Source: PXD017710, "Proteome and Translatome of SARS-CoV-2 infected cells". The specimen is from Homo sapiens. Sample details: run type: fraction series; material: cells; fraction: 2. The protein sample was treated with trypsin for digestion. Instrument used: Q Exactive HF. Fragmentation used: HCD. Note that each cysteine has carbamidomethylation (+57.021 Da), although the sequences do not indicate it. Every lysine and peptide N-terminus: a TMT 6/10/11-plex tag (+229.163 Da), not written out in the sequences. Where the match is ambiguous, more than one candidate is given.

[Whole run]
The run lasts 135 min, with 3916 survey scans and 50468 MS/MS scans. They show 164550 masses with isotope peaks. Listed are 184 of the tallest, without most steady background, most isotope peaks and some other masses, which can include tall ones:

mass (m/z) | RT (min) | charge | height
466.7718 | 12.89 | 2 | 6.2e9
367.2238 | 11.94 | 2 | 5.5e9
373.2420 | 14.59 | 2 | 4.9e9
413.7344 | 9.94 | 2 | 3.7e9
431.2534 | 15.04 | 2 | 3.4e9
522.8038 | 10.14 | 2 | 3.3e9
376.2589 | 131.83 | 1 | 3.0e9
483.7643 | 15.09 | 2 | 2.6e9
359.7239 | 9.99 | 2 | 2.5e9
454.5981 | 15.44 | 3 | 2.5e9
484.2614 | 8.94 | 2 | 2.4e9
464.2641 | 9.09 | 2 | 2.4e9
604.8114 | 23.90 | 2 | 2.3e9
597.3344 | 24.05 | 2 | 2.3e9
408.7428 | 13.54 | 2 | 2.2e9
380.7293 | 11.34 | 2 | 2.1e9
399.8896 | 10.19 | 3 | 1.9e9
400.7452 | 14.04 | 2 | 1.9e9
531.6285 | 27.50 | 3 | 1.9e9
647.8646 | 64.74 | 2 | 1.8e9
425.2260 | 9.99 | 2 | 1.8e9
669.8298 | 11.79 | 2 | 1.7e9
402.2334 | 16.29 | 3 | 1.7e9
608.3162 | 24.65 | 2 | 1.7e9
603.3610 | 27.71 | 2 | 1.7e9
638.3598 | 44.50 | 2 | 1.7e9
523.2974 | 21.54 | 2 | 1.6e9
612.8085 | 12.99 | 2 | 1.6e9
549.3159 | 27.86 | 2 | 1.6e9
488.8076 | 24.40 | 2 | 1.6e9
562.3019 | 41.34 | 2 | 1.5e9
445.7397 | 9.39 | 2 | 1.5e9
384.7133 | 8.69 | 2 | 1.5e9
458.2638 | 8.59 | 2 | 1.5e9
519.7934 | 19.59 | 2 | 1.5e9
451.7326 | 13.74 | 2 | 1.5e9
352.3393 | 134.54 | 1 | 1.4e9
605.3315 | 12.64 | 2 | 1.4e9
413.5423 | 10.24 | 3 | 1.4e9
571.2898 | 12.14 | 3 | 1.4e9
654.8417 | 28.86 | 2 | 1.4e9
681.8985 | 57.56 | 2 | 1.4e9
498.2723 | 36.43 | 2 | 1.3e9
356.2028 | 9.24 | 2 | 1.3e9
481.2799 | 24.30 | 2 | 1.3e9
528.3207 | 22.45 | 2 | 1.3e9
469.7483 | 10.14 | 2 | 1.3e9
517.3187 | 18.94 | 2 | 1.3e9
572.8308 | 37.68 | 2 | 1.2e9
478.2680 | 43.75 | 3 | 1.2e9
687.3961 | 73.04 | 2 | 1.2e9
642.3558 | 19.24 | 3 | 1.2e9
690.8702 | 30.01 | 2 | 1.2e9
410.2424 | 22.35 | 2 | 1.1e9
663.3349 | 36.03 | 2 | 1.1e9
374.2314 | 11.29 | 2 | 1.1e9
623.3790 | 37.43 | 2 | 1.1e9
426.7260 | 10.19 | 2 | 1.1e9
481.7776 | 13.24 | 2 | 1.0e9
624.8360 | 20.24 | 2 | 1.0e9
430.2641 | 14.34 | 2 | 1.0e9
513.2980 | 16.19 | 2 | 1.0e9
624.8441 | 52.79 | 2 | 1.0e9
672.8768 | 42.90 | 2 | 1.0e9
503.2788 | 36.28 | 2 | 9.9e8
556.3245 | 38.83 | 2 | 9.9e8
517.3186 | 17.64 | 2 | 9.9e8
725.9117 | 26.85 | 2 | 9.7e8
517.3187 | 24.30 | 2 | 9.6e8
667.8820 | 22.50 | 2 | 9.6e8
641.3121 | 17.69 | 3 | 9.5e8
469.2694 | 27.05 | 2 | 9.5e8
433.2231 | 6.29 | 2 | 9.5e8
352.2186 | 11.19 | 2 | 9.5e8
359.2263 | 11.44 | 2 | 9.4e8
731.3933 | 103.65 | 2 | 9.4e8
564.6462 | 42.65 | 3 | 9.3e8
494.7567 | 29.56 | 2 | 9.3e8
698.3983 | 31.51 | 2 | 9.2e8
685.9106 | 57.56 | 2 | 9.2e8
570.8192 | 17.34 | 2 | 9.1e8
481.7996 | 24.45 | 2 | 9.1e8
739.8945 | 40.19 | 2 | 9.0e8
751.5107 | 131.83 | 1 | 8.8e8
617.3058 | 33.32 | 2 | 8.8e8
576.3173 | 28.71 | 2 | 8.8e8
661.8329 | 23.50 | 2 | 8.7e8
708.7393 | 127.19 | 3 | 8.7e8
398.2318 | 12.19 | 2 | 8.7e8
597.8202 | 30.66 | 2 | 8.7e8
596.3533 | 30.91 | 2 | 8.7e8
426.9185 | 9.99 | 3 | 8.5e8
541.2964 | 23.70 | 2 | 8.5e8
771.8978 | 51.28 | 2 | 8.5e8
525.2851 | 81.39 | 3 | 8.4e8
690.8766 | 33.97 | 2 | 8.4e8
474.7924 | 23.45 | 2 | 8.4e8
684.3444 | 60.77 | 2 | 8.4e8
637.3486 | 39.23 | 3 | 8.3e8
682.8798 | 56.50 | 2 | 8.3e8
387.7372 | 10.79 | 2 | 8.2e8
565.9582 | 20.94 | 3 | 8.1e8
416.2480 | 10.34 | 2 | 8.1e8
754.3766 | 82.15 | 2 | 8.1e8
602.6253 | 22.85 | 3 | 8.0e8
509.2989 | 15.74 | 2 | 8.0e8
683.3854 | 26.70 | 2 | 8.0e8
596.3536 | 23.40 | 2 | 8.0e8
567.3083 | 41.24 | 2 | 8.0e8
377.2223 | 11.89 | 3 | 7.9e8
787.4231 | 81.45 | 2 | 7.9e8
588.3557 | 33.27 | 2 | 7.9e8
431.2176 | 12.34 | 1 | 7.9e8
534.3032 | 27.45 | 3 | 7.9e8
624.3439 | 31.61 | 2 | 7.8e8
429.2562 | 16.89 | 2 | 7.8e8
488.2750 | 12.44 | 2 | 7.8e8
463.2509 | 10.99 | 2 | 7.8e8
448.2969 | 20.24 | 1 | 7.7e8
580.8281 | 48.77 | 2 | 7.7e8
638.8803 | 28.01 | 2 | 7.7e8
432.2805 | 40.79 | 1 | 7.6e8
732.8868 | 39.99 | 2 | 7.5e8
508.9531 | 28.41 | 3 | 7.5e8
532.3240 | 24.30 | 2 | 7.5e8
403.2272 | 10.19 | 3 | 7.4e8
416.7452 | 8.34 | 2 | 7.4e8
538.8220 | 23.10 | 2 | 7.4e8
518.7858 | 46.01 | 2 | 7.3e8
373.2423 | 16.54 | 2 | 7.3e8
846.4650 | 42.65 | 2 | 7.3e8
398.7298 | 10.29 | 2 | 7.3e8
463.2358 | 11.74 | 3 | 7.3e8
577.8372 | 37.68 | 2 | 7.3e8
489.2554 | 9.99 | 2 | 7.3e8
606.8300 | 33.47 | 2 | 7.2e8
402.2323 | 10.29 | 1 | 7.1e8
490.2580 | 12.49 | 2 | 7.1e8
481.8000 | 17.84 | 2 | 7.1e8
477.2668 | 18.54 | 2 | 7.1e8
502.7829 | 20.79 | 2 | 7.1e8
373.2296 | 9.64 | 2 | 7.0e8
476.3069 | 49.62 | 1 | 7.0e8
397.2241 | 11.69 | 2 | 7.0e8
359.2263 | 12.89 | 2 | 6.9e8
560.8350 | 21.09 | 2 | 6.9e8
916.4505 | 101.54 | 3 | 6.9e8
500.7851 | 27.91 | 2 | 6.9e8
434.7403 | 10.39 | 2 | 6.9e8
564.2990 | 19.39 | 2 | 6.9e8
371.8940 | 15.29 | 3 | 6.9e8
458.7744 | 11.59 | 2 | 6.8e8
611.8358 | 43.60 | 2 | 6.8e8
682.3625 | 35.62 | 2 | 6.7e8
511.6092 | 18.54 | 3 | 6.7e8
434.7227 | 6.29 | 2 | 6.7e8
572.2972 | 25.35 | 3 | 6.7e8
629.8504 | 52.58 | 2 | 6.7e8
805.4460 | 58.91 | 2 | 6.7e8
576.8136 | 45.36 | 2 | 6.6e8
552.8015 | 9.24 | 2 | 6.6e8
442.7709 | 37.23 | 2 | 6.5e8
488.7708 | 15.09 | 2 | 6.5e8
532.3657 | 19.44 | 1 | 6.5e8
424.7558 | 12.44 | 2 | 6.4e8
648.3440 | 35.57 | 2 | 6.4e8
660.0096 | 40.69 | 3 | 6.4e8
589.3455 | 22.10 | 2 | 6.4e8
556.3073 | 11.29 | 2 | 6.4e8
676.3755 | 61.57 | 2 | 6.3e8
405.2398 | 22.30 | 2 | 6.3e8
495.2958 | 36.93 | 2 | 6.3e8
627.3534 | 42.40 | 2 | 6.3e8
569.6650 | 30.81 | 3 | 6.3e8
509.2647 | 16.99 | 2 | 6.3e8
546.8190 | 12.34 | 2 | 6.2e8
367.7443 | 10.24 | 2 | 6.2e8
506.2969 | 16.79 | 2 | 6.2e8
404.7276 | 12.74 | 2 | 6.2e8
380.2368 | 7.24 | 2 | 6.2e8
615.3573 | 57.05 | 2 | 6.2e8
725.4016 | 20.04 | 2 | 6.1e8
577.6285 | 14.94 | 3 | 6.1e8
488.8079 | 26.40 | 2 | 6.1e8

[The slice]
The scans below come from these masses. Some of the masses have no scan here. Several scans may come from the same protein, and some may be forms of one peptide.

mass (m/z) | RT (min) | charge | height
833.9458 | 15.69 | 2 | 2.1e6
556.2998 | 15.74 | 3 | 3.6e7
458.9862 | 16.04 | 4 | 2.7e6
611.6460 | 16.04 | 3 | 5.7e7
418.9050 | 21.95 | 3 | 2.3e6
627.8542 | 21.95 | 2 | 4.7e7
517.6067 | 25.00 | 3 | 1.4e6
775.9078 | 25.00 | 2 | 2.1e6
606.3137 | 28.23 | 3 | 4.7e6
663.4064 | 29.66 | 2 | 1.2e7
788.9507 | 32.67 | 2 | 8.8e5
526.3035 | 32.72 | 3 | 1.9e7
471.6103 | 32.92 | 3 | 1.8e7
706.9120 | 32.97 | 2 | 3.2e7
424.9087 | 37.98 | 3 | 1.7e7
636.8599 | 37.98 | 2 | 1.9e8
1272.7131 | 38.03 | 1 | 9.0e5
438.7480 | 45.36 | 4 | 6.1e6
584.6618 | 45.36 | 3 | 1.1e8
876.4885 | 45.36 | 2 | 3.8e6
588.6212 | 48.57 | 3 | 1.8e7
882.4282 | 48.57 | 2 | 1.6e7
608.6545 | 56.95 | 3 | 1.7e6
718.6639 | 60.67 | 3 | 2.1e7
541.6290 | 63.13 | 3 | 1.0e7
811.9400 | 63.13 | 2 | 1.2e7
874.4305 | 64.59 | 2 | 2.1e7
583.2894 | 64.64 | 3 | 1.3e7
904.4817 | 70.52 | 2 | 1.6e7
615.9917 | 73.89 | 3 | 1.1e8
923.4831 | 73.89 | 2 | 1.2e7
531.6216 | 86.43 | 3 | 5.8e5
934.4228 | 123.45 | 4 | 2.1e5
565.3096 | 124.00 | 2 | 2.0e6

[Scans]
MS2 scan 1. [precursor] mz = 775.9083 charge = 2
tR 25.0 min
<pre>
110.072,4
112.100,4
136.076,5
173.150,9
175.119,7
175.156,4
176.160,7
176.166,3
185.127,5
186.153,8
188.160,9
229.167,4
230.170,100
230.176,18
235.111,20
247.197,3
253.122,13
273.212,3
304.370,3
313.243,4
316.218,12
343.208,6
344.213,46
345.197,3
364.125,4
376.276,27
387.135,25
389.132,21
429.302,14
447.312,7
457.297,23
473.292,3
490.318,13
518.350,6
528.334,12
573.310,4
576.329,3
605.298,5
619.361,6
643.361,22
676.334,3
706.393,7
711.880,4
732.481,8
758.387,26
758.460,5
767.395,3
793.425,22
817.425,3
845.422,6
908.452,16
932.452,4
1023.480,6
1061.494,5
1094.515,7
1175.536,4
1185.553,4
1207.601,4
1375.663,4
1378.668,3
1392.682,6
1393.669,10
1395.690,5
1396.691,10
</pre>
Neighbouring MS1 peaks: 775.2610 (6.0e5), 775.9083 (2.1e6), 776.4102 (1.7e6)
Peak identities: y1 = 376.28; y2 = 490.32; y3 = 619.36; y4 = 706.39; y5 = 793.43; y6 = 908.45; y7 = 1023.48; y8 = 1094.52; y9 = 1207.60; b1 = 344.21; b2 = 457.30; b3 = 528.33; b4 = 643.36; b5 = 758.39; b6 = 845.42; b7 = 932.45; b8 = 1061.49; b9 = 1175.54; y2-NH3 = 473.29; a1 = 316.22; a2 = 429.30; a6 = 817.43; prec-NH3(2+) = 767.40; internal-LA = 185.13; internal-ADDS = 389.13; cleaved tag = 230.17
Leading candidate: NLADDSSENK (confident)

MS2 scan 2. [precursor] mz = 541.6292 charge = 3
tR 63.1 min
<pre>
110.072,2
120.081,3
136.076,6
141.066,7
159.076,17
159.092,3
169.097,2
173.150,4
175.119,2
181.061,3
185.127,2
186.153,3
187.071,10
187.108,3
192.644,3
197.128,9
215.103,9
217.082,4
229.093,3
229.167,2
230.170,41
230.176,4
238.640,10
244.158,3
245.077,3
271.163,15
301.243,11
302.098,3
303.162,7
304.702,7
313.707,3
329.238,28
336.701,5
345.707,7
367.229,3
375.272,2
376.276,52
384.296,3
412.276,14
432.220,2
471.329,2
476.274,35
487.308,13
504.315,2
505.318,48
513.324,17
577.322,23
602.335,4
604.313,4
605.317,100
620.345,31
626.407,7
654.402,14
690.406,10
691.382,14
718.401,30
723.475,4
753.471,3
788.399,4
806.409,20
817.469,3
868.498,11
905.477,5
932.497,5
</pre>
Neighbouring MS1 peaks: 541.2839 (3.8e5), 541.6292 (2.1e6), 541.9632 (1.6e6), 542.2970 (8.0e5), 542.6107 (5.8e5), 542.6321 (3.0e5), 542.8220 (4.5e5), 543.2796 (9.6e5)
Peak identities: y1 = 376.28; y2 = 505.32; y3 = 620.35; y4 = 691.38; y5 = 806.41; y6 = 905.48; y9(3+) = 432.22; b1 = 329.24; b2 = 476.27; b3 = 605.32; b4 = 718.40; b5 = 817.47; b6 = 932.50; y2-H2O = 487.31; y2-H2O(2+) = 244.16; y3-H2O = 602.34; y5-H2O = 788.40; b2-CH4SO = 412.28; b4-CH4SO = 654.40; b5-CH4SO = 753.47; b6-CH4SO = 868.50; a1 = 301.24; a3 = 577.32; a4 = 690.41; internal-DA-CO = 159.08; internal-DA = 187.07; internal-VD-CO = 187.11; internal-VD = 215.10; internal-DE-CO = 217.08; internal-DE = 245.08; internal-DAD = 302.10; cleaved tag = 230.17
Leading candidate: VM(ox)EIVDADEK (confident)

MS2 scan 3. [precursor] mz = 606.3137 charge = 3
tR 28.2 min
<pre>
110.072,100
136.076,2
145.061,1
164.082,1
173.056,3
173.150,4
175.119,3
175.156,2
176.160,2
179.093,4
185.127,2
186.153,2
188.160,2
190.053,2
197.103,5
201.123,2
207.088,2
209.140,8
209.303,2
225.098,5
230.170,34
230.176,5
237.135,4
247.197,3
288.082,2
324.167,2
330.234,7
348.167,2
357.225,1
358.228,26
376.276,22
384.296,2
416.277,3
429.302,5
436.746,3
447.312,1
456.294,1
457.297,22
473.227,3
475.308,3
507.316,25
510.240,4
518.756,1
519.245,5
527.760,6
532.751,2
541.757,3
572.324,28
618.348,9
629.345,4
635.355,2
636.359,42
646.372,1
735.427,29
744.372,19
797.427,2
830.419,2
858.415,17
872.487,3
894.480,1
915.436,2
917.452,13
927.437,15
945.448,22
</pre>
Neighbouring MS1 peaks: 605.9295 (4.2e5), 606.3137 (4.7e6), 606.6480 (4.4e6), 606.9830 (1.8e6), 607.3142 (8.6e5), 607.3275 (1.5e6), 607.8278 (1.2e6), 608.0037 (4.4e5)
Peak identities: y1 = 376.28; y2 = 507.32; y3 = 636.36; y4 = 735.43; y5 = 872.49; y5(2+) = 436.75; b1 = 358.23; b2 = 457.30; b3 = 572.32; b4 = 629.35; b5 = 744.37; b6 = 858.42; b7 = 945.45; b8(2+) = 541.76; y3-H2O = 618.35; b7-H2O = 927.44; b8-H2O(2+) = 532.75; a1 = 330.23; a2 = 429.30; a6 = 830.42; a7 = 917.45; internal-DG-CO = 145.06; internal-DG = 173.06; internal-SH-CO = 197.10; internal-SH-H2O = 207.09; internal-HV-CO = 209.14; internal-SH = 225.10; internal-HV = 237.14; internal-DGD = 288.08; internal-SHV = 324.17; Imm-H = 110.07; cleaved tag = 230.17
Leading candidate: QVDGDNSHVEMK (confident)

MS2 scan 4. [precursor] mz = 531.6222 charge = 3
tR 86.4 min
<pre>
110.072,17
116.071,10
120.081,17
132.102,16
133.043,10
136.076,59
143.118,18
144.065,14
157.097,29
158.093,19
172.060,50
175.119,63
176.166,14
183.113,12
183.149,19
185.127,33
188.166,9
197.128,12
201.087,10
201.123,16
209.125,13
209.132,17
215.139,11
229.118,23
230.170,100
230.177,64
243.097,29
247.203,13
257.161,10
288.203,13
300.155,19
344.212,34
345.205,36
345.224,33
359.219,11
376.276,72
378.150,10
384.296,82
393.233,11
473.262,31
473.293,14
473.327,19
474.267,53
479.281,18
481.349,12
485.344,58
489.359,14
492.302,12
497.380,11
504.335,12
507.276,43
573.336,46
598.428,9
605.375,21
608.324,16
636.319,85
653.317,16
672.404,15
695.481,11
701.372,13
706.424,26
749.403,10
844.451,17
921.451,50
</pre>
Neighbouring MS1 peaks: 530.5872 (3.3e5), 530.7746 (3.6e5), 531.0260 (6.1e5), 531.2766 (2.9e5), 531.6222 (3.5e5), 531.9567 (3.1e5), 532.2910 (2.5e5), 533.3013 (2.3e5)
Peak identities: y1 = 175.12; y3 = 345.22; y4 = 474.27; y5 = 573.34; y6 = 672.40; y8 = 844.45; b1 = 344.21; b2 = 507.28; b3 = 636.32; b4 = 749.40; b6 = 921.45; y1-NH3 = 158.09; y2-NH3 = 257.16; a3 = 608.32; internal-ELG = 300.16; Imm-Y = 136.08; cleaved tag = 230.17
Leading candidate: NYELGDVVEAVR (confident)

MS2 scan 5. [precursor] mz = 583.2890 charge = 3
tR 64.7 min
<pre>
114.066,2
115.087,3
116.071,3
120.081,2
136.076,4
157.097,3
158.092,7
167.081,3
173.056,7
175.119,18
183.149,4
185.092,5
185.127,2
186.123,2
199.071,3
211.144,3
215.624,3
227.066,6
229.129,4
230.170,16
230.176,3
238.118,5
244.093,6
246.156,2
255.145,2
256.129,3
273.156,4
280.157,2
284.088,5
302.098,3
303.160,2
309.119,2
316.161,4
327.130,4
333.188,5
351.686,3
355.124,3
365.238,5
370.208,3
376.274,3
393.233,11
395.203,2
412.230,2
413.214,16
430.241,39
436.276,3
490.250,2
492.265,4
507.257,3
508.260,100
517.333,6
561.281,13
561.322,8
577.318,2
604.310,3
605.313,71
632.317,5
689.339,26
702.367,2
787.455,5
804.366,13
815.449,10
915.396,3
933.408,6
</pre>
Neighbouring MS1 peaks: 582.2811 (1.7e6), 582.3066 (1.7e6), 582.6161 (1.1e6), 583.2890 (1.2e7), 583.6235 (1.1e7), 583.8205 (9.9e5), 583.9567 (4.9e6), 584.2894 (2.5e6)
Peak identities: y1 = 175.12; y2 = 246.16; y3 = 333.19; y4 = 430.24; y4(2+) = 215.62; y5 = 561.28; y6 = 632.32; y7 = 689.34; y8 = 804.37; y9 = 933.41; b1 = 393.23; b2 = 508.26; b3 = 605.31; b4 = 702.37; b5 = 815.45; y1-NH3 = 158.09; y2-NH3 = 229.13; y3-NH3 = 316.16; y4-H2O = 412.23; y4-NH3 = 413.21; y9-H2O = 915.40; b2-H2O = 490.25; a1 = 365.24; a3 = 577.32; a5 = 787.46; internal-PS-CO = 157.10; internal-PS-H2O = 167.08; internal-DG = 173.06; internal-PL-CO = 183.15; internal-PS = 185.09; internal-PL = 211.14; internal-PSA-H2O = 238.12; internal-DGA = 244.09; internal-PSA = 256.13; internal-EDG-H2O = 284.09; internal-EDG = 302.10; Imm-Y = 136.08; cleaved tag = 230.17
Leading candidate: YDPPLEDGAMPSAR (confident)

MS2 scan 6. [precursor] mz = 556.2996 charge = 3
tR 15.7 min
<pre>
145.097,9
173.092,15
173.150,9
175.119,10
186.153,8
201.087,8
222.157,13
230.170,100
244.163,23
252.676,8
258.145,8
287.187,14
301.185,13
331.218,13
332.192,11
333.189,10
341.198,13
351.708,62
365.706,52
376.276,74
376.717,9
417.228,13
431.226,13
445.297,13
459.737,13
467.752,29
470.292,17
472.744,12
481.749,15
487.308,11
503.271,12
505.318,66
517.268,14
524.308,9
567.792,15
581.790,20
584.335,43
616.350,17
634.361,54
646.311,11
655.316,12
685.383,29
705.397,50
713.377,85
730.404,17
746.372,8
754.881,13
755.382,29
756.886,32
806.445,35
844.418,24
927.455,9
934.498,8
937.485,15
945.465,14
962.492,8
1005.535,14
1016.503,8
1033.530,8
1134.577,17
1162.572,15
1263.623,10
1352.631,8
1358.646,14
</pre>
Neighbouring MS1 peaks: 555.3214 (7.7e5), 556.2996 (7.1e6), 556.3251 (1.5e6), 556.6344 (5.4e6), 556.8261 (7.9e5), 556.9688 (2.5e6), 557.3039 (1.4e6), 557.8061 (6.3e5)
Peak identities: y1 = 376.28; y2 = 505.32; y3 = 634.36; y4 = 705.40; y5 = 806.45; y6 = 937.49; b1 = 331.22; b2(2+) = 244.16; b3(2+) = 301.19; b4 = 730.40; b4(2+) = 365.71; b5(2+) = 431.23; b6 = 962.49; b6(2+) = 481.75; b7 = 1033.53; b7(2+) = 517.27; b8 = 1162.57; b8(2+) = 581.79; b9(2+) = 646.31; y2-H2O = 487.31; y3-H2O = 616.35; b2-NH3 = 470.29; b3-NH3 = 584.34; b4-NH3 = 713.38; b5-NH3 = 844.42; b6-NH3 = 945.47; b6-H2O(2+) = 472.74; b7-NH3 = 1016.50; a6 = 934.50; a7 = 1005.54; a8 = 1134.58; internal-TA-CO = 145.10; internal-TA = 173.09; internal-AE = 201.09; cleaved tag = 230.17
Leading candidate: TRNEMTAEEK (confident)

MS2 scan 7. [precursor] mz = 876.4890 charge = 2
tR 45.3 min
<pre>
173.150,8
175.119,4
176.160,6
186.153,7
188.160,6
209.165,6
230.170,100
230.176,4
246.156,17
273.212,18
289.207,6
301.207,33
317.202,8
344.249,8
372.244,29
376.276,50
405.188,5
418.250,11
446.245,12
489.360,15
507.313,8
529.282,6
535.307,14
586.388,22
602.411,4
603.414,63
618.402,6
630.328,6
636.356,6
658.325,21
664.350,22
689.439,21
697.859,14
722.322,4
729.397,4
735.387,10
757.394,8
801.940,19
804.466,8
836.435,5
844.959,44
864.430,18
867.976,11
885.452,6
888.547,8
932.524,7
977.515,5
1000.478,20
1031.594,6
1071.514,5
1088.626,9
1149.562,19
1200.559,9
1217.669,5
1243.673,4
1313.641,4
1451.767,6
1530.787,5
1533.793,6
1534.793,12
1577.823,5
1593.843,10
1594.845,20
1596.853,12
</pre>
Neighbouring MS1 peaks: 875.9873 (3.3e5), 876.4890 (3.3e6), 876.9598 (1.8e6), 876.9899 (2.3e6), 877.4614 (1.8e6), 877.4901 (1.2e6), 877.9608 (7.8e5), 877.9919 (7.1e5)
Peak identities: y1 = 376.28; y3 = 603.41; y6 = 888.55; y8 = 1088.63; y9 = 1217.67; y11 = 1451.77; b1 = 301.21; b2 = 372.24; b3 = 535.31; b4 = 664.35; b5 = 735.39; b6 = 864.43; b7 = 977.52; b9 = 1149.56; y3-NH3 = 586.39; a1 = 273.21; a2 = 344.25; a3 = 507.31; a4 = 636.36; a6 = 836.44; prec-NH3(2+) = 867.98; cleaved tag = 230.17
Leading candidate: AAYEAELGDARK (confident)
Another precursor seems to contribute: SEM(ox)EVQDAELK (2+, m/z 876.96): b2 = 446.25; y2 = 489.36; y3 = 618.40; y4 = 689.44; b4 = 722.32; y5 = 804.47; y6 = 932.52; y7 = 1031.59

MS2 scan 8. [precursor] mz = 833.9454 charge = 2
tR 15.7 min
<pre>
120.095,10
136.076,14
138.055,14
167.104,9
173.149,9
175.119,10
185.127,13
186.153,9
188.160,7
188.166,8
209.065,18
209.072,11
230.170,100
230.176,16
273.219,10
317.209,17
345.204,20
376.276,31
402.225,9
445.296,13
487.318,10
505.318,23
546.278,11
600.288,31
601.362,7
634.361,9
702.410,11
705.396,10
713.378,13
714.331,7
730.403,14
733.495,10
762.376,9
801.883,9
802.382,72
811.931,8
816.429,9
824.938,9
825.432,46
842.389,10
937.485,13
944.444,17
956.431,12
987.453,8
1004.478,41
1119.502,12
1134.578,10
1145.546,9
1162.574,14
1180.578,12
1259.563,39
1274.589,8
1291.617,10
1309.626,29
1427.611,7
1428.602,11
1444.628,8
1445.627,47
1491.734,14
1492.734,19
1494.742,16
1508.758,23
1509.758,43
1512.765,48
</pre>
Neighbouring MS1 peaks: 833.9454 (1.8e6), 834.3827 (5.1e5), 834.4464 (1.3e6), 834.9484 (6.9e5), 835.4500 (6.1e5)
Same neutral mass as scan 6, in a different charge state and at about the same time. Recurring here: scan 6's b4, b8, y1, y2, y3, y4 and y6.
Peak identities: y1 = 376.28; y2 = 505.32; y3 = 634.36; y4 = 705.40; y6 = 937.49; y8 = 1180.58; b2 = 487.32; b3 = 601.36; b4 = 730.40; b8 = 1162.57; b9 = 1291.62; b4-NH3 = 713.38; b8-NH3 = 1145.55; b9-NH3 = 1274.59; a4 = 702.41; a8 = 1134.58; prec-H2O(2+) = 824.94; prec-NH3(2+) = 825.43; cleaved tag = 230.17
Leading candidate: TRNEMTAEEK (confident)

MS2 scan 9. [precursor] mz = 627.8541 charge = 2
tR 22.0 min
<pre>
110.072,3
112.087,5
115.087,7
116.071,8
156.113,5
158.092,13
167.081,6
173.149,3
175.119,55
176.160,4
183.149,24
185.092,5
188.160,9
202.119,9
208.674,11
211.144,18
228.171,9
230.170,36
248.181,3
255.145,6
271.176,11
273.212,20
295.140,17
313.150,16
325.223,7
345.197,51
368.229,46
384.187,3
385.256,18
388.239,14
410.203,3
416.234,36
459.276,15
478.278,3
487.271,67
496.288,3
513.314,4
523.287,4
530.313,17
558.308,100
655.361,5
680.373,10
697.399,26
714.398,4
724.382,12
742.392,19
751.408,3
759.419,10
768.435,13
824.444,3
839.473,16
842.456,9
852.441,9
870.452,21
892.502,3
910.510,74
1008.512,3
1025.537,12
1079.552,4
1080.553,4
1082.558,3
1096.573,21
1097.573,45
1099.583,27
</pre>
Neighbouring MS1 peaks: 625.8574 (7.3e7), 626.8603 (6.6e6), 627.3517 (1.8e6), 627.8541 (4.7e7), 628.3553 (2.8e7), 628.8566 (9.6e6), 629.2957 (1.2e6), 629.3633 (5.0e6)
Peak identities: y1 = 175.12; y3 = 385.26; y4 = 513.31; y6 = 697.40; y7 = 768.44; y8 = 839.47; y9 = 910.51; b1 = 345.20; b2 = 416.23; b3 = 487.27; b4 = 558.31; b5 = 655.36; b6 = 742.39; b7 = 870.45; y1-NH3 = 158.09; y2-NH3 = 271.18; y3-NH3 = 368.23; y4-NH3 = 496.29; y6-NH3 = 680.37; y7-NH3 = 751.41; y9-H2O = 892.50; b6-H2O = 724.38; b7-H2O = 852.44; a2 = 388.24; a3 = 459.28; a4 = 530.31; a6 = 714.40; a7 = 842.46; internal-PS-H2O = 167.08; internal-PL-CO = 183.15; internal-PS = 185.09; internal-PL = 211.14; internal-PSQ-H2O = 295.14; internal-PSQ = 313.15; internal-APSQ = 384.19; internal-PSQP = 410.20; internal-PSQPL = 523.29; Imm-R-NH3 = 112.09; cleaved tag = 230.17
Leading candidate: DAAAPSQPLR (confident)

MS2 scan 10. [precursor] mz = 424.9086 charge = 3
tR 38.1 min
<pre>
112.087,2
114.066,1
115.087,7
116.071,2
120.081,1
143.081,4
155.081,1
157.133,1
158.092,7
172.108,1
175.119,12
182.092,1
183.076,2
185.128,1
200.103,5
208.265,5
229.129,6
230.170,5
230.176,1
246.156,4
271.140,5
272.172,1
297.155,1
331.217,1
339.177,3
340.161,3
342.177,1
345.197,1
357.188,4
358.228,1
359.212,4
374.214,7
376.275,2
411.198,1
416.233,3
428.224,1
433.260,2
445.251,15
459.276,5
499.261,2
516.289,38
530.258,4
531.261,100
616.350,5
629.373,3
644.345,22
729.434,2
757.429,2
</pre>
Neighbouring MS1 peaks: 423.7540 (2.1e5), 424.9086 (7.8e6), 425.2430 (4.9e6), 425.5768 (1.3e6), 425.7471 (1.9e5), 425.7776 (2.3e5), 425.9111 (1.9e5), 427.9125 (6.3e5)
Peak identities: y1 = 175.12; y2 = 246.16; y3 = 374.21; y4 = 445.25; y5 = 516.29; y6 = 629.37; b1 = 359.21; b2 = 416.23; b3 = 531.26; b4 = 644.35; b5 = 757.43; y1-NH3 = 158.09; y2-NH3 = 229.13; y3-NH3 = 357.19; y4-NH3 = 428.22; y5-NH3 = 499.26; a1 = 331.22; a4 = 616.35; a5 = 729.43; internal-AA-CO = 115.09; internal-AA = 143.08; internal-IA-CO = 157.13; internal-AQ-CO = 172.11; internal-IA = 185.13; internal-AQ = 200.10; internal-AAQ = 271.14; internal-AAQA = 342.18; Imm-R-NH3 = 112.09; cleaved tag = 230.17
Leading candidate: EGDLIAAQAR (confident)

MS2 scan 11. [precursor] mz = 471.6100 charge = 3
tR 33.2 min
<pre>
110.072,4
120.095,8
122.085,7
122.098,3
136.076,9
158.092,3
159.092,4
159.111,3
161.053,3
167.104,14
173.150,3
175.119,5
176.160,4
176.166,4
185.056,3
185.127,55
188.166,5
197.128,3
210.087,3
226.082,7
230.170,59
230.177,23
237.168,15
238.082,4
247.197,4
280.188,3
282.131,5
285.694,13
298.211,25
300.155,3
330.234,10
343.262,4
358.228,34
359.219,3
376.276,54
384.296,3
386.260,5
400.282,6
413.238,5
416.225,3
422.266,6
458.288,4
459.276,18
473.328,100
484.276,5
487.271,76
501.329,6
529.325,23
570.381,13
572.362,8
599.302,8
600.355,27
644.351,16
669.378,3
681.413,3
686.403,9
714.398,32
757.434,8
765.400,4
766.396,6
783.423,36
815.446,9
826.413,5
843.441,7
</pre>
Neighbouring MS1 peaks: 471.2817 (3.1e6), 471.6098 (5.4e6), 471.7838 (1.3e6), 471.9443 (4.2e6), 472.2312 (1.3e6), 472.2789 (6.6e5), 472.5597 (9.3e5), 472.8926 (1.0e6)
Peak identities: y1 = 376.28; y2 = 473.33; y2(2+) = 237.17; y3 = 570.38; y3(2+) = 285.69; b1 = 358.23; b2 = 487.27; b3 = 600.36; b4 = 714.40; b5 = 843.44; y4-H2O = 681.41; b5-NH3 = 826.41; a1 = 330.23; a2 = 459.28; a3 = 572.36; a4 = 686.40; a5 = 815.45; cleaved tag = 230.17
Leading candidate: QELNEPPK (confident)

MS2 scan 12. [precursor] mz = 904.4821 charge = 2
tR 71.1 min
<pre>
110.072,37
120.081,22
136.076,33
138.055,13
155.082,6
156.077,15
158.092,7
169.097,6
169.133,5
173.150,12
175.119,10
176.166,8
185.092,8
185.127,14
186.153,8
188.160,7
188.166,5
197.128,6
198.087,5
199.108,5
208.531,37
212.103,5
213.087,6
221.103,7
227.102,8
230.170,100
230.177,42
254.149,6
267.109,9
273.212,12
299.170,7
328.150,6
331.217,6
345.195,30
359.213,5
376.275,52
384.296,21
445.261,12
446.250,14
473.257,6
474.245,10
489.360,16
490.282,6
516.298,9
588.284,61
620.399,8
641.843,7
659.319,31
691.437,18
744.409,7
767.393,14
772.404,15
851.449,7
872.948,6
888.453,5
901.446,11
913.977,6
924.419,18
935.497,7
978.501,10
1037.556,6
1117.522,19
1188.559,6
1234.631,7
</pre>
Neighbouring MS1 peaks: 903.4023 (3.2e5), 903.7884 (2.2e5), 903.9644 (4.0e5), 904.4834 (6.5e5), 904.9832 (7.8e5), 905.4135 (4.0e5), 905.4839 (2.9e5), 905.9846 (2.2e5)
Peak identities: y1 = 376.28; y2 = 489.36; y3 = 620.40; y4 = 691.44; b1 = 345.20; b2 = 473.26; b3 = 588.28; b4 = 659.32; b5 = 772.40; b6 = 901.45; b8 = 1117.52; b9 = 1188.56; a2 = 445.26; a5 = 744.41; cleaved tag = 230.17
Leading candidate: DQDAIETDAMIK (confident)

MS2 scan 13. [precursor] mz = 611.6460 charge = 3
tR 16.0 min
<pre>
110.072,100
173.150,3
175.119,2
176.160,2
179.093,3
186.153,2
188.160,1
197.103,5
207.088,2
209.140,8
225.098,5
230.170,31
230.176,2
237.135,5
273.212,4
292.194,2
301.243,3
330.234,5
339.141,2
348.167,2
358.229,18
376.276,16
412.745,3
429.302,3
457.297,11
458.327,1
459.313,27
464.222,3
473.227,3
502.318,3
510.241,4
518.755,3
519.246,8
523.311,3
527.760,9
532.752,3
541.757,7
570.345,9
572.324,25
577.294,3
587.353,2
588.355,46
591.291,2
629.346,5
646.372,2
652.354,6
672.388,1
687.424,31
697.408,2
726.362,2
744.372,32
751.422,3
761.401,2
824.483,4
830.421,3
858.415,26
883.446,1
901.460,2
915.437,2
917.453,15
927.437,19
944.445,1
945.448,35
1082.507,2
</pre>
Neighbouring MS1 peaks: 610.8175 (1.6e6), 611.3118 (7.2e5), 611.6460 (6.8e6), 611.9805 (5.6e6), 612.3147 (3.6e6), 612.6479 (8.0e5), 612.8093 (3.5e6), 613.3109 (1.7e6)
Compared with scan 3, this peptide measures about 16.00 Da heavier. The peaks in common include that scan's b2, b3, b4, b5, b6, b7, b8(2+) and y1. Shifted by that mass: scan 3's y2 to 523.31, y3 to 652.35, y4 to 751.42.
Peak identities: y1 = 376.28; y2 = 523.31; y3 = 652.35; y4 = 751.42; b1 = 358.23; b2 = 457.30; b3 = 572.32; b4 = 629.35; b5 = 744.37; b6 = 858.42; b7 = 945.45; b8 = 1082.51; b8(2+) = 541.76; b9(2+) = 591.29; y2-CH4SO = 459.31; y3-CH4SO = 588.36; y4-CH4SO = 687.42; y5-CH4SO = 824.48; b5-H2O = 726.36; b7-H2O = 927.44; b8-H2O(2+) = 532.75; a1 = 330.23; a2 = 429.30; a6 = 830.42; a7 = 917.45; internal-SH-CO = 197.10; internal-SH-H2O = 207.09; internal-HV-CO = 209.14; internal-SH = 225.10; internal-HV = 237.14; internal-NSH = 339.14; Imm-H = 110.07; cleaved tag = 230.17
Leading candidate: QVDGDNSHVEM(ox)K (confident)

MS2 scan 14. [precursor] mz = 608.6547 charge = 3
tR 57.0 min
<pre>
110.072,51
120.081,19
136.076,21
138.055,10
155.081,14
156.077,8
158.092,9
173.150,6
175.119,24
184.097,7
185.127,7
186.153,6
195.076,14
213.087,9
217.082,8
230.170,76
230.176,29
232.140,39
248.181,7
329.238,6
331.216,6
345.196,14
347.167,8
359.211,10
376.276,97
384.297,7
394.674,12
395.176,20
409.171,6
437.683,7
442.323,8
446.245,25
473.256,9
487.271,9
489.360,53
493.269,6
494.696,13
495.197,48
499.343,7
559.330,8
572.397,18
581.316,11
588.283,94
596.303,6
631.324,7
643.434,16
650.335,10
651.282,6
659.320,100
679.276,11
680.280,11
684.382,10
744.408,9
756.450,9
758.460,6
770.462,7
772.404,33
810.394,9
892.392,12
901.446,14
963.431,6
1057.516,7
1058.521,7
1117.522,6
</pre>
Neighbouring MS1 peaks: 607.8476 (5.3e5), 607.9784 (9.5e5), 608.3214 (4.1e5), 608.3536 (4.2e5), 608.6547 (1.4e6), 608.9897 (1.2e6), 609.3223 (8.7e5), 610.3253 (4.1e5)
Relative to scan 12, this peptide measures about 15.99 Da heavier. Shared peaks include scan 12's b2, b3, b4, b5, b6, b8, y1 and y2.
Peak identities: y1 = 376.28; y2 = 489.36; b1 = 345.20; b2 = 473.26; b3 = 588.28; b4 = 659.32; b5 = 772.40; b6 = 901.45; b8 = 1117.52; y3-CH4SO = 572.40; y4-CH4SO = 643.43; y5-CH4SO = 758.46; a4 = 631.32; a5 = 744.41; cleaved tag = 230.17
Leading candidate: DQDAIETDAM(ox)IK (confident)

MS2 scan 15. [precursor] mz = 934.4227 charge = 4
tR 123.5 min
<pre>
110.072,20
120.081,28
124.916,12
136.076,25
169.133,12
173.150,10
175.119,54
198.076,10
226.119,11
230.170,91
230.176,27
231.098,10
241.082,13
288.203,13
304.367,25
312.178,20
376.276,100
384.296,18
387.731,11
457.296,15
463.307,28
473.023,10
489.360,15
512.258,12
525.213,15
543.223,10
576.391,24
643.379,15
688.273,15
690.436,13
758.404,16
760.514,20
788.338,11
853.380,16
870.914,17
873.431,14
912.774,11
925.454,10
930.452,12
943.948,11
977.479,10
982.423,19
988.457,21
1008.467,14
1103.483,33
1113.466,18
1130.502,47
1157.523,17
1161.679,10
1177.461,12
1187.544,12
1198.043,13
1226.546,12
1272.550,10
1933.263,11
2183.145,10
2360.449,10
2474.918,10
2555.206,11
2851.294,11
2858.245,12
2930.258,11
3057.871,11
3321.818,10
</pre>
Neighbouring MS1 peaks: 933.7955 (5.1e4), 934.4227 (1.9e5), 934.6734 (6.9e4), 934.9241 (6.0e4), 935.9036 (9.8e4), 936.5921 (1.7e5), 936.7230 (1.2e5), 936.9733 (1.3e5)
Peak identities: y1 = 175.12; y2 = 312.18; y4 = 512.26; y6 = 788.34; y9 = 1177.46; b3 = 457.30; b4 = 643.38; b5 = 758.40; b6 = 873.43; b7 = 988.46; b8 = 1103.48; b15(2+) = 943.95; b16(2+) = 1008.47; b18(2+) = 1130.50; y7-CH4SO = 853.38; y8-CH4SO = 982.42; y9-CH4SO = 1113.47; y10-CH4SO = 1226.55; Imm-H = 110.07; Imm-F = 120.08; cleaved tag = 230.17
Leading candidate: GGLWDDDDAPRPSQFEEDLALMEEM(ox)EAEHR isolated at M+1 (probable)

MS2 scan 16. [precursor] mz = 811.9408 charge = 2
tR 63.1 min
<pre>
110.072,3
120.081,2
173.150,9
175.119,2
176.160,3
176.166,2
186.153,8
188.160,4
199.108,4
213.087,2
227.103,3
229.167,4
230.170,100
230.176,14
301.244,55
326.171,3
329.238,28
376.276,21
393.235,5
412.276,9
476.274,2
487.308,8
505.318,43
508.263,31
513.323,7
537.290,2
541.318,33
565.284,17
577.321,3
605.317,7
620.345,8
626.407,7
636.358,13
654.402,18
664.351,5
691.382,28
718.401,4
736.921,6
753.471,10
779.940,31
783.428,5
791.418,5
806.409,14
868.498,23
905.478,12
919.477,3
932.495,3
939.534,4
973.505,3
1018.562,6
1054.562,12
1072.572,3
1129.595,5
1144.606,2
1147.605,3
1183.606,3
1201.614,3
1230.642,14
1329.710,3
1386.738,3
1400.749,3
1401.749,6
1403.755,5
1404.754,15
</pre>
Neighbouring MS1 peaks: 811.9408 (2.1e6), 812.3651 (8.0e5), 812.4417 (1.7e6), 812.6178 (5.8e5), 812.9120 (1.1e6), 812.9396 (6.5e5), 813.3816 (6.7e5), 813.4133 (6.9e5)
The same neutral mass as scan 2, in a different charge state and at about the same time. The peaks in common include that scan's b4, b6, y1, y2, y3, y4, y5 and y6.
Peak identities: y1 = 376.28; y2 = 505.32; y3 = 620.35; y4 = 691.38; y5 = 806.41; y6 = 905.48; y7 = 1018.56; y8 = 1147.61; b1 = 329.24; b2 = 476.27; b3 = 605.32; b4 = 718.40; b6 = 932.50; y2-H2O = 487.31; y8-H2O = 1129.60; y9-CH4SO = 1230.64; b2-CH4SO = 412.28; b3-CH4SO = 541.32; b4-CH4SO = 654.40; b5-CH4SO = 753.47; b6-CH4SO = 868.50; b7-CH4SO = 939.53; b8-CH4SO = 1054.56; b9-CH4SO = 1183.61; a1 = 301.24; a3 = 577.32; prec-CH4SO(2+) = 779.94; cleaved tag = 230.17
Leading candidate: VM(ox)EIVDADEK (confident)

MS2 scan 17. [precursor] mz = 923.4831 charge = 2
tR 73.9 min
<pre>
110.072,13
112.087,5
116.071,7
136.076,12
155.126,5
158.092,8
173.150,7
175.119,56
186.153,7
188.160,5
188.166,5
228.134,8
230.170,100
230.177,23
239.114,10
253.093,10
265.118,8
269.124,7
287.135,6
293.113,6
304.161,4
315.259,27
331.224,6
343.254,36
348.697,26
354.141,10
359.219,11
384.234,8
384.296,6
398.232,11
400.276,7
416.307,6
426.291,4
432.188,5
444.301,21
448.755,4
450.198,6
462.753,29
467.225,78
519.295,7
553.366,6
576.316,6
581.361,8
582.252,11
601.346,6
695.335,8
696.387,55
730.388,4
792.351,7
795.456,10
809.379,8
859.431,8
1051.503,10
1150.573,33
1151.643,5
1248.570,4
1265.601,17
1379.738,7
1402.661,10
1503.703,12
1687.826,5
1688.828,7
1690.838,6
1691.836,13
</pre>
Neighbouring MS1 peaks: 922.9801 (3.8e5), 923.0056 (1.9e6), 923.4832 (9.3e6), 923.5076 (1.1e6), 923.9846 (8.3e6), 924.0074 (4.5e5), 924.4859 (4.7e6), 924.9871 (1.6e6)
Peak identities: y1 = 175.12; y2 = 304.16; y3 = 467.23; y4 = 582.25; y5 = 695.34; y6 = 809.38; y8 = 1051.50; y9 = 1150.57; y10 = 1265.60; y11 = 1402.66; y12 = 1503.70; b1 = 343.25; b2 = 444.30; b3 = 581.36; b4 = 696.39; b5 = 795.46; b6(2+) = 462.75; b7(2+) = 519.30; b8(2+) = 576.32; b10 = 1379.74; y1-NH3 = 158.09; y2-NH3 = 287.14; y3-NH3 = 450.20; y6-NH3 = 792.35; y10-NH3 = 1248.57; b2-H2O = 426.29; a1 = 315.26; a2 = 416.31; a3 = 553.37; internal-LN = 228.13; internal-TH = 239.11; internal-HD = 253.09; internal-YE-CO = 265.12; internal-YE = 293.11; internal-THD = 354.14; Imm-H = 110.07; Imm-R-NH3 = 112.09; Imm-Y = 136.08; cleaved tag = 230.17
Leading candidate: LTHDVELNLDYER (confident)

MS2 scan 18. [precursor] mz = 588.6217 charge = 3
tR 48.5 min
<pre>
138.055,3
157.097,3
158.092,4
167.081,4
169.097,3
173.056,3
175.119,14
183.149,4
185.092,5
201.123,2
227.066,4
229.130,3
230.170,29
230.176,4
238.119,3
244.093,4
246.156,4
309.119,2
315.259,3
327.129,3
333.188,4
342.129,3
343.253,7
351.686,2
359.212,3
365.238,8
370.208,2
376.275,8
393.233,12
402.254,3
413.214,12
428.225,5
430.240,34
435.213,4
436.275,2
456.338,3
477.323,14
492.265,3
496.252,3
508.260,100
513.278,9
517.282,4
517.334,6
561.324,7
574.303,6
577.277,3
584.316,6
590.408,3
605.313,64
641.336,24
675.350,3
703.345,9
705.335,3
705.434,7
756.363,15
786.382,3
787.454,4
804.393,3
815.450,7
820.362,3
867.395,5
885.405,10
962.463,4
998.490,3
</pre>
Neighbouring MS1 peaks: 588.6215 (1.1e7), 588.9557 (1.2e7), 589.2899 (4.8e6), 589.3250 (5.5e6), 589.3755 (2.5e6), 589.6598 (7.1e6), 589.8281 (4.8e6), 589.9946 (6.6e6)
Against scan 5, this peptide measures about 16.00 Da heavier. Shared peaks include scan 5's b1, b2, b3, b5, y1, y2, y3 and y4. Moved by the same mass: scan 5's y5 to 577.28, y7 to 705.34, y8 to 820.36.
Peak identities: y1 = 175.12; y2 = 246.16; y3 = 333.19; y4 = 430.24; y5 = 577.28; y7 = 705.34; y8 = 820.36; b1 = 393.23; b2 = 508.26; b3 = 605.31; b5 = 815.45; y1-NH3 = 158.09; y2-NH3 = 229.13; y4-NH3 = 413.21; y5-CH4SO = 513.28; y6-CH4SO = 584.32; y7-CH4SO = 641.34; y8-CH4SO = 756.36; y9-CH4SO = 885.41; y10-CH4SO = 998.49; a1 = 365.24; a5 = 787.45; internal-PS-CO = 157.10; internal-PS-H2O = 167.08; internal-DG = 173.06; internal-PS = 185.09; internal-DGA = 244.09; cleaved tag = 230.17
Leading candidate: YDPPLEDGAM(ox)PSAR (confident)

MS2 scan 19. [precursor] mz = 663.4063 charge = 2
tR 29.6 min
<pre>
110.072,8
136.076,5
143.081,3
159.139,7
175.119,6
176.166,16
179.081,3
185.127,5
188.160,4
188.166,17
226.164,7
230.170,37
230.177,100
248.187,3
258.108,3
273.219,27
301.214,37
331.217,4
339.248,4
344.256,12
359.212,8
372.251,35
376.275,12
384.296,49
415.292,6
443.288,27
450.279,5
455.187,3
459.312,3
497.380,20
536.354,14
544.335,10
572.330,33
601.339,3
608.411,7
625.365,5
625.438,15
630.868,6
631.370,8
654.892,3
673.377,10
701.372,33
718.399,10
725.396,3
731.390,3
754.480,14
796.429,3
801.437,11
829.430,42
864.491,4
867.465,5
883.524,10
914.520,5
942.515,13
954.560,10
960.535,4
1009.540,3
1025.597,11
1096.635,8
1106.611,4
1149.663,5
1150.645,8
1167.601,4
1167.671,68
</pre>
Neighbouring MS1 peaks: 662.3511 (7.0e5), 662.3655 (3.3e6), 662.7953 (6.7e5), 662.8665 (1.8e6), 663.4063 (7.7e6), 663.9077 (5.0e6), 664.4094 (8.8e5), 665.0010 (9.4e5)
Peak identities: none
Leading candidate: unassigned

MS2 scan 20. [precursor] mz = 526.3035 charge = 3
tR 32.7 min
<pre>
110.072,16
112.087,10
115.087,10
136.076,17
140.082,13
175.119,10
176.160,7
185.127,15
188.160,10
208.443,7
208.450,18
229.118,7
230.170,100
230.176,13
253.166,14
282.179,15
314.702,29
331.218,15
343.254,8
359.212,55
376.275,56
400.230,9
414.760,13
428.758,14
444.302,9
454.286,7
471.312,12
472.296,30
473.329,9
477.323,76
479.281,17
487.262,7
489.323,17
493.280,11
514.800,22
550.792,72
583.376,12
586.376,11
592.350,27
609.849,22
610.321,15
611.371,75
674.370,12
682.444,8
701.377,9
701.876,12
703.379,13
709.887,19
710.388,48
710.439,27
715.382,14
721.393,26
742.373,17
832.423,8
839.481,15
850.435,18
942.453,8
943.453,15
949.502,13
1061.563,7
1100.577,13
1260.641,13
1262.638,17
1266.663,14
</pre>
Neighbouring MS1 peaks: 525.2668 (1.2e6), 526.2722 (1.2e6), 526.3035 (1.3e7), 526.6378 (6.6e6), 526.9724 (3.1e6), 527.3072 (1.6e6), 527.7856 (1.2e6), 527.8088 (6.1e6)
Peak identities: y1 = 376.28; y2 = 477.32; y3 = 592.35; y4 = 721.39; y5 = 850.44; y6 = 949.50; y8(2+) = 609.85; b1 = 359.21; b2 = 472.30; b3(2+) = 314.70; b5(2+) = 428.76; b6(2+) = 493.28; b7 = 1100.58; b7(2+) = 550.79; y4-H2O = 703.38; y5-H2O = 832.42; b2-H2O = 454.29; b3-NH3 = 611.37; b4-NH3 = 710.44; b5-NH3 = 839.48; a1 = 331.22; a2 = 444.30; internal-VE = 229.12; Imm-R-NH3 = 112.09; cleaved tag = 230.17
Leading candidate: EIRVEEDTK (confident)

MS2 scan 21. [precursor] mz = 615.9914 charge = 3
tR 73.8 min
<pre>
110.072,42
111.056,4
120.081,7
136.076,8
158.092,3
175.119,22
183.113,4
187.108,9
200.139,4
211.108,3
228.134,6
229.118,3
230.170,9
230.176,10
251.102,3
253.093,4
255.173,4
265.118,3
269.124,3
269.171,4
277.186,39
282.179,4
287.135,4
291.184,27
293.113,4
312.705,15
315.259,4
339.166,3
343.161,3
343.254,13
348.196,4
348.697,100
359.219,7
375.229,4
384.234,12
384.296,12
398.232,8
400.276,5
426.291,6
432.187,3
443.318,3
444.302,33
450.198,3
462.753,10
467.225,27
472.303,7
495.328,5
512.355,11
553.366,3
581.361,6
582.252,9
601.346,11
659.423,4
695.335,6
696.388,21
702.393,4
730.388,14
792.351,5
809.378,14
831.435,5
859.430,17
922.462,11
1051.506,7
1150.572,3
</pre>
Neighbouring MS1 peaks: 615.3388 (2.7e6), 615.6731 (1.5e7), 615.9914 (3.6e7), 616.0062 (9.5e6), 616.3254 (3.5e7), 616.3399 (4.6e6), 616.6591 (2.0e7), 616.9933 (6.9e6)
Same neutral mass as scan 17, at another charge and at about the same time. The peaks in common include that scan's b6(2+), y1, y3, y4, y5, y6, y8 and y9.
Peak identities: y1 = 175.12; y3 = 467.23; y4 = 582.25; y5 = 695.34; y6 = 809.38; y7 = 922.46; y8 = 1051.51; y9 = 1150.57; b1 = 343.25; b2 = 444.30; b3 = 581.36; b3(2+) = 291.18; b4 = 696.39; b4(2+) = 348.70; b5(2+) = 398.23; b6(2+) = 462.75; y1-NH3 = 158.09; y2-NH3 = 287.14; y3-NH3 = 450.20; y5-H2O(2+) = 339.17; y6-NH3 = 792.35; b2-H2O = 426.29; b3-H2O(2+) = 282.18; a1 = 315.26; a3 = 553.37; internal-LN-CO = 200.14; internal-VE-H2O = 211.11; internal-LN = 228.13; internal-VE = 229.12; internal-HD = 253.09; internal-YE-CO = 265.12; internal-YE = 293.11; internal-NLD = 343.16; Imm-H = 110.07; Imm-Y = 136.08; cleaved tag = 230.17
Leading candidate: LTHDVELNLDYER (confident)

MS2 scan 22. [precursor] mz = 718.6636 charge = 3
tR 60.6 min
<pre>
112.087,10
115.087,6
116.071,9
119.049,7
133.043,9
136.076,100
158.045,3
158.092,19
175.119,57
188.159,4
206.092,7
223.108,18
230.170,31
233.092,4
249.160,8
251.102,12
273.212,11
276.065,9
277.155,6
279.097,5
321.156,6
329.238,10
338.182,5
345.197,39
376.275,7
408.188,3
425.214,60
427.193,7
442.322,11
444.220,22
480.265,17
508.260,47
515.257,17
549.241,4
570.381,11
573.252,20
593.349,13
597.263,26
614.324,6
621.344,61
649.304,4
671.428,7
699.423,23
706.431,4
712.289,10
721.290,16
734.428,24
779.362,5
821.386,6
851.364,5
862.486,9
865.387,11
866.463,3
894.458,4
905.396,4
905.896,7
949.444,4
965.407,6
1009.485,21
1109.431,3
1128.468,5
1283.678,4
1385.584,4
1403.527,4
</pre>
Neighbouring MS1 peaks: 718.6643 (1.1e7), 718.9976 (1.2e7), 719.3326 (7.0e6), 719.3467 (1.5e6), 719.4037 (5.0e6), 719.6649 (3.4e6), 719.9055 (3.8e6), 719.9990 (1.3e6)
Peak identities: y1 = 175.12; y2 = 338.18; y3 = 425.21; y5 = 597.26; y6 = 712.29; y9(2+) = 573.25; y14(2+) = 905.40; b1 = 345.20; b2 = 508.26; b3 = 621.34; b4 = 734.43; b5 = 894.46; b6 = 1009.49; b10(2+) = 779.36; b12(2+) = 865.39; y1-NH3 = 158.09; y2-NH3 = 321.16; y3-NH3 = 408.19; y7-NH3 = 851.36; y8-NH3 = 965.41; y9-NH3 = 1128.47; y11-NH3 = 1403.53; a2 = 480.27; a3 = 593.35; a4 = 706.43; a5 = 866.46; internal-SY-CO = 223.11; internal-SY-H2O = 233.09; internal-YL-CO = 249.16; internal-SY = 251.10; internal-CD = 276.07; internal-YL = 277.16; internal-DY = 279.10; internal-DYNR = 549.24; Imm-R-NH3 = 112.09; Imm-C(cam) = 133.04; Imm-Y = 136.08; cleaved tag = 230.17; y14(2+)+i = 905.90
Leading candidate: DYLLCDYNRDGDSYR (confident)

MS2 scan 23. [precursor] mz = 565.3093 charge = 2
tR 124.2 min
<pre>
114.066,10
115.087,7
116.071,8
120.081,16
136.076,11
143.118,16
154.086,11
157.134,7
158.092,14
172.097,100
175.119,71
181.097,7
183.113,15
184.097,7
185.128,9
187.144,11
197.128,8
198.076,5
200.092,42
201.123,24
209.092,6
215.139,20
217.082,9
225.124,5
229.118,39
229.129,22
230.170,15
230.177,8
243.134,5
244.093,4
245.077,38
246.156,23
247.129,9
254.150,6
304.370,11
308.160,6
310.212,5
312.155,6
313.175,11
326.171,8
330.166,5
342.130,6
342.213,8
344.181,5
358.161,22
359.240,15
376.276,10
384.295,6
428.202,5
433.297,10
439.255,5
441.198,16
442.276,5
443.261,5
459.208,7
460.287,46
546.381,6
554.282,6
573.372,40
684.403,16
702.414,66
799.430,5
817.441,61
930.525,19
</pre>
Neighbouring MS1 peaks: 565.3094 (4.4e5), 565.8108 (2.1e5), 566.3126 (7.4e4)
Peak identities: none
Leading candidate: unknown

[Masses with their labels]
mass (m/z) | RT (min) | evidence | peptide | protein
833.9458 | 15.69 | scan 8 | TRNEMTAEEK | SUPT16H
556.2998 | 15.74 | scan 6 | TRNEMTAEEK | SUPT16H
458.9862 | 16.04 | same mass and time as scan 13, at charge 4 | QVDGDNSHVEM(ox)K | TFRC
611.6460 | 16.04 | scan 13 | QVDGDNSHVEM(ox)K | TFRC
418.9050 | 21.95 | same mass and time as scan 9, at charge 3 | DAAAPSQPLR | CDHR5
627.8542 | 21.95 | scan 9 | DAAAPSQPLR | CDHR5
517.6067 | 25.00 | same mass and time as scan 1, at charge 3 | NLADDSSENK | RFC1
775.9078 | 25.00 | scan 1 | NLADDSSENK | RFC1
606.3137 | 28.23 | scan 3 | QVDGDNSHVEMK | TFRC
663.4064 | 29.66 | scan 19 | unassigned | -
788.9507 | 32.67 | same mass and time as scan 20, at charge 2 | EIRVEEDTK | CDHR5
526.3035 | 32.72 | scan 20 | EIRVEEDTK | CDHR5
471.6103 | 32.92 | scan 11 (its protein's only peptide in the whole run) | QELNEPPK | PDLIM1 (rests on one peptide)
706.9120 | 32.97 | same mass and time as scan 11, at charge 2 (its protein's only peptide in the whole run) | QELNEPPK | PDLIM1 (rests on one peptide)
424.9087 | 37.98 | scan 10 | EGDLIAAQAR | LMNA
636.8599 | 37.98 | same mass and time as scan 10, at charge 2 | EGDLIAAQAR | LMNA
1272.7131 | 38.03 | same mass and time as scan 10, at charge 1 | EGDLIAAQAR | LMNA
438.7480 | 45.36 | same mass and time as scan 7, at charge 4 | AAYEAELGDARK | LMNA
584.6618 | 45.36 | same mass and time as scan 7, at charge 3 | AAYEAELGDARK | LMNA
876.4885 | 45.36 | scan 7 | AAYEAELGDARK | LMNA
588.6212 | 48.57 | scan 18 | YDPPLEDGAM(ox)PSAR | CAPZB
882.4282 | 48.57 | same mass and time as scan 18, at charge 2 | YDPPLEDGAM(ox)PSAR | CAPZB
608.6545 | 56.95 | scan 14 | DQDAIETDAM(ox)IK | RFC1
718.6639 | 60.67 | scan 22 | DYLLCDYNRDGDSYR | CAPZB
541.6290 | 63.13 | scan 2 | VM(ox)EIVDADEK | SUPT16H
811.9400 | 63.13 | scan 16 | VM(ox)EIVDADEK | SUPT16H
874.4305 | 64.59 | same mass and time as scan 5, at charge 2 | YDPPLEDGAMPSAR | CAPZB
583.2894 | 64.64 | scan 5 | YDPPLEDGAMPSAR | CAPZB
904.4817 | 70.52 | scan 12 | DQDAIETDAMIK | RFC1
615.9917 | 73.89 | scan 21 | LTHDVELNLDYER | TFRC
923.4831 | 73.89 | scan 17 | LTHDVELNLDYER | TFRC
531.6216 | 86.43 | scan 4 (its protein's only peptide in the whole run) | NYELGDVVEAVR | RNF31 (rests on one peptide)
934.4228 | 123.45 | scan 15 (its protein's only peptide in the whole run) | GGLWDDDDAPRPSQFEEDLALMEEM(ox)EAEHR isolated at M+1 | POLD1 (rests on one peptide)
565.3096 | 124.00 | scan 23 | unassigned | -

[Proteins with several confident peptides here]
- Scans 1, 12 and 14: 2 peptides of Replication factor C subunit 1 (RFC1, P35251). These scans cover residues 571-580 and 1110-1121 of its 1148 residues.
- Scans 2, 6, 8 and 16: 2 peptides of FACT complex subunit SPT16 (SUPT16H, Q9Y5B9). These scans cover residues 202-211 and 464-473 of its 1047 residues.
- Scans 3, 13, 17 and 21: 2 peptides of Transferrin receptor protein 1 (TFRC, P02786). These scans cover residues 28-39 and 601-613 of its 760 residues.
- Scans 5, 18 and 22: 2 peptides of F-actin-capping protein subunit beta (CAPZB, P47756). These scans cover residues 58-72 and 79-92 of its 272 residues.
- Scans 7 and 10: 2 peptides of Prelamin-A/C (LMNA, P02545). These scans cover residues 79-90 and 124-133 of its 664 residues.
- Scans 9 and 20: 2 peptides of Cadherin-related family member 5 (CDHR5, Q9HBB8). These scans cover residues 130-138 and 375-384 of its 845 residues.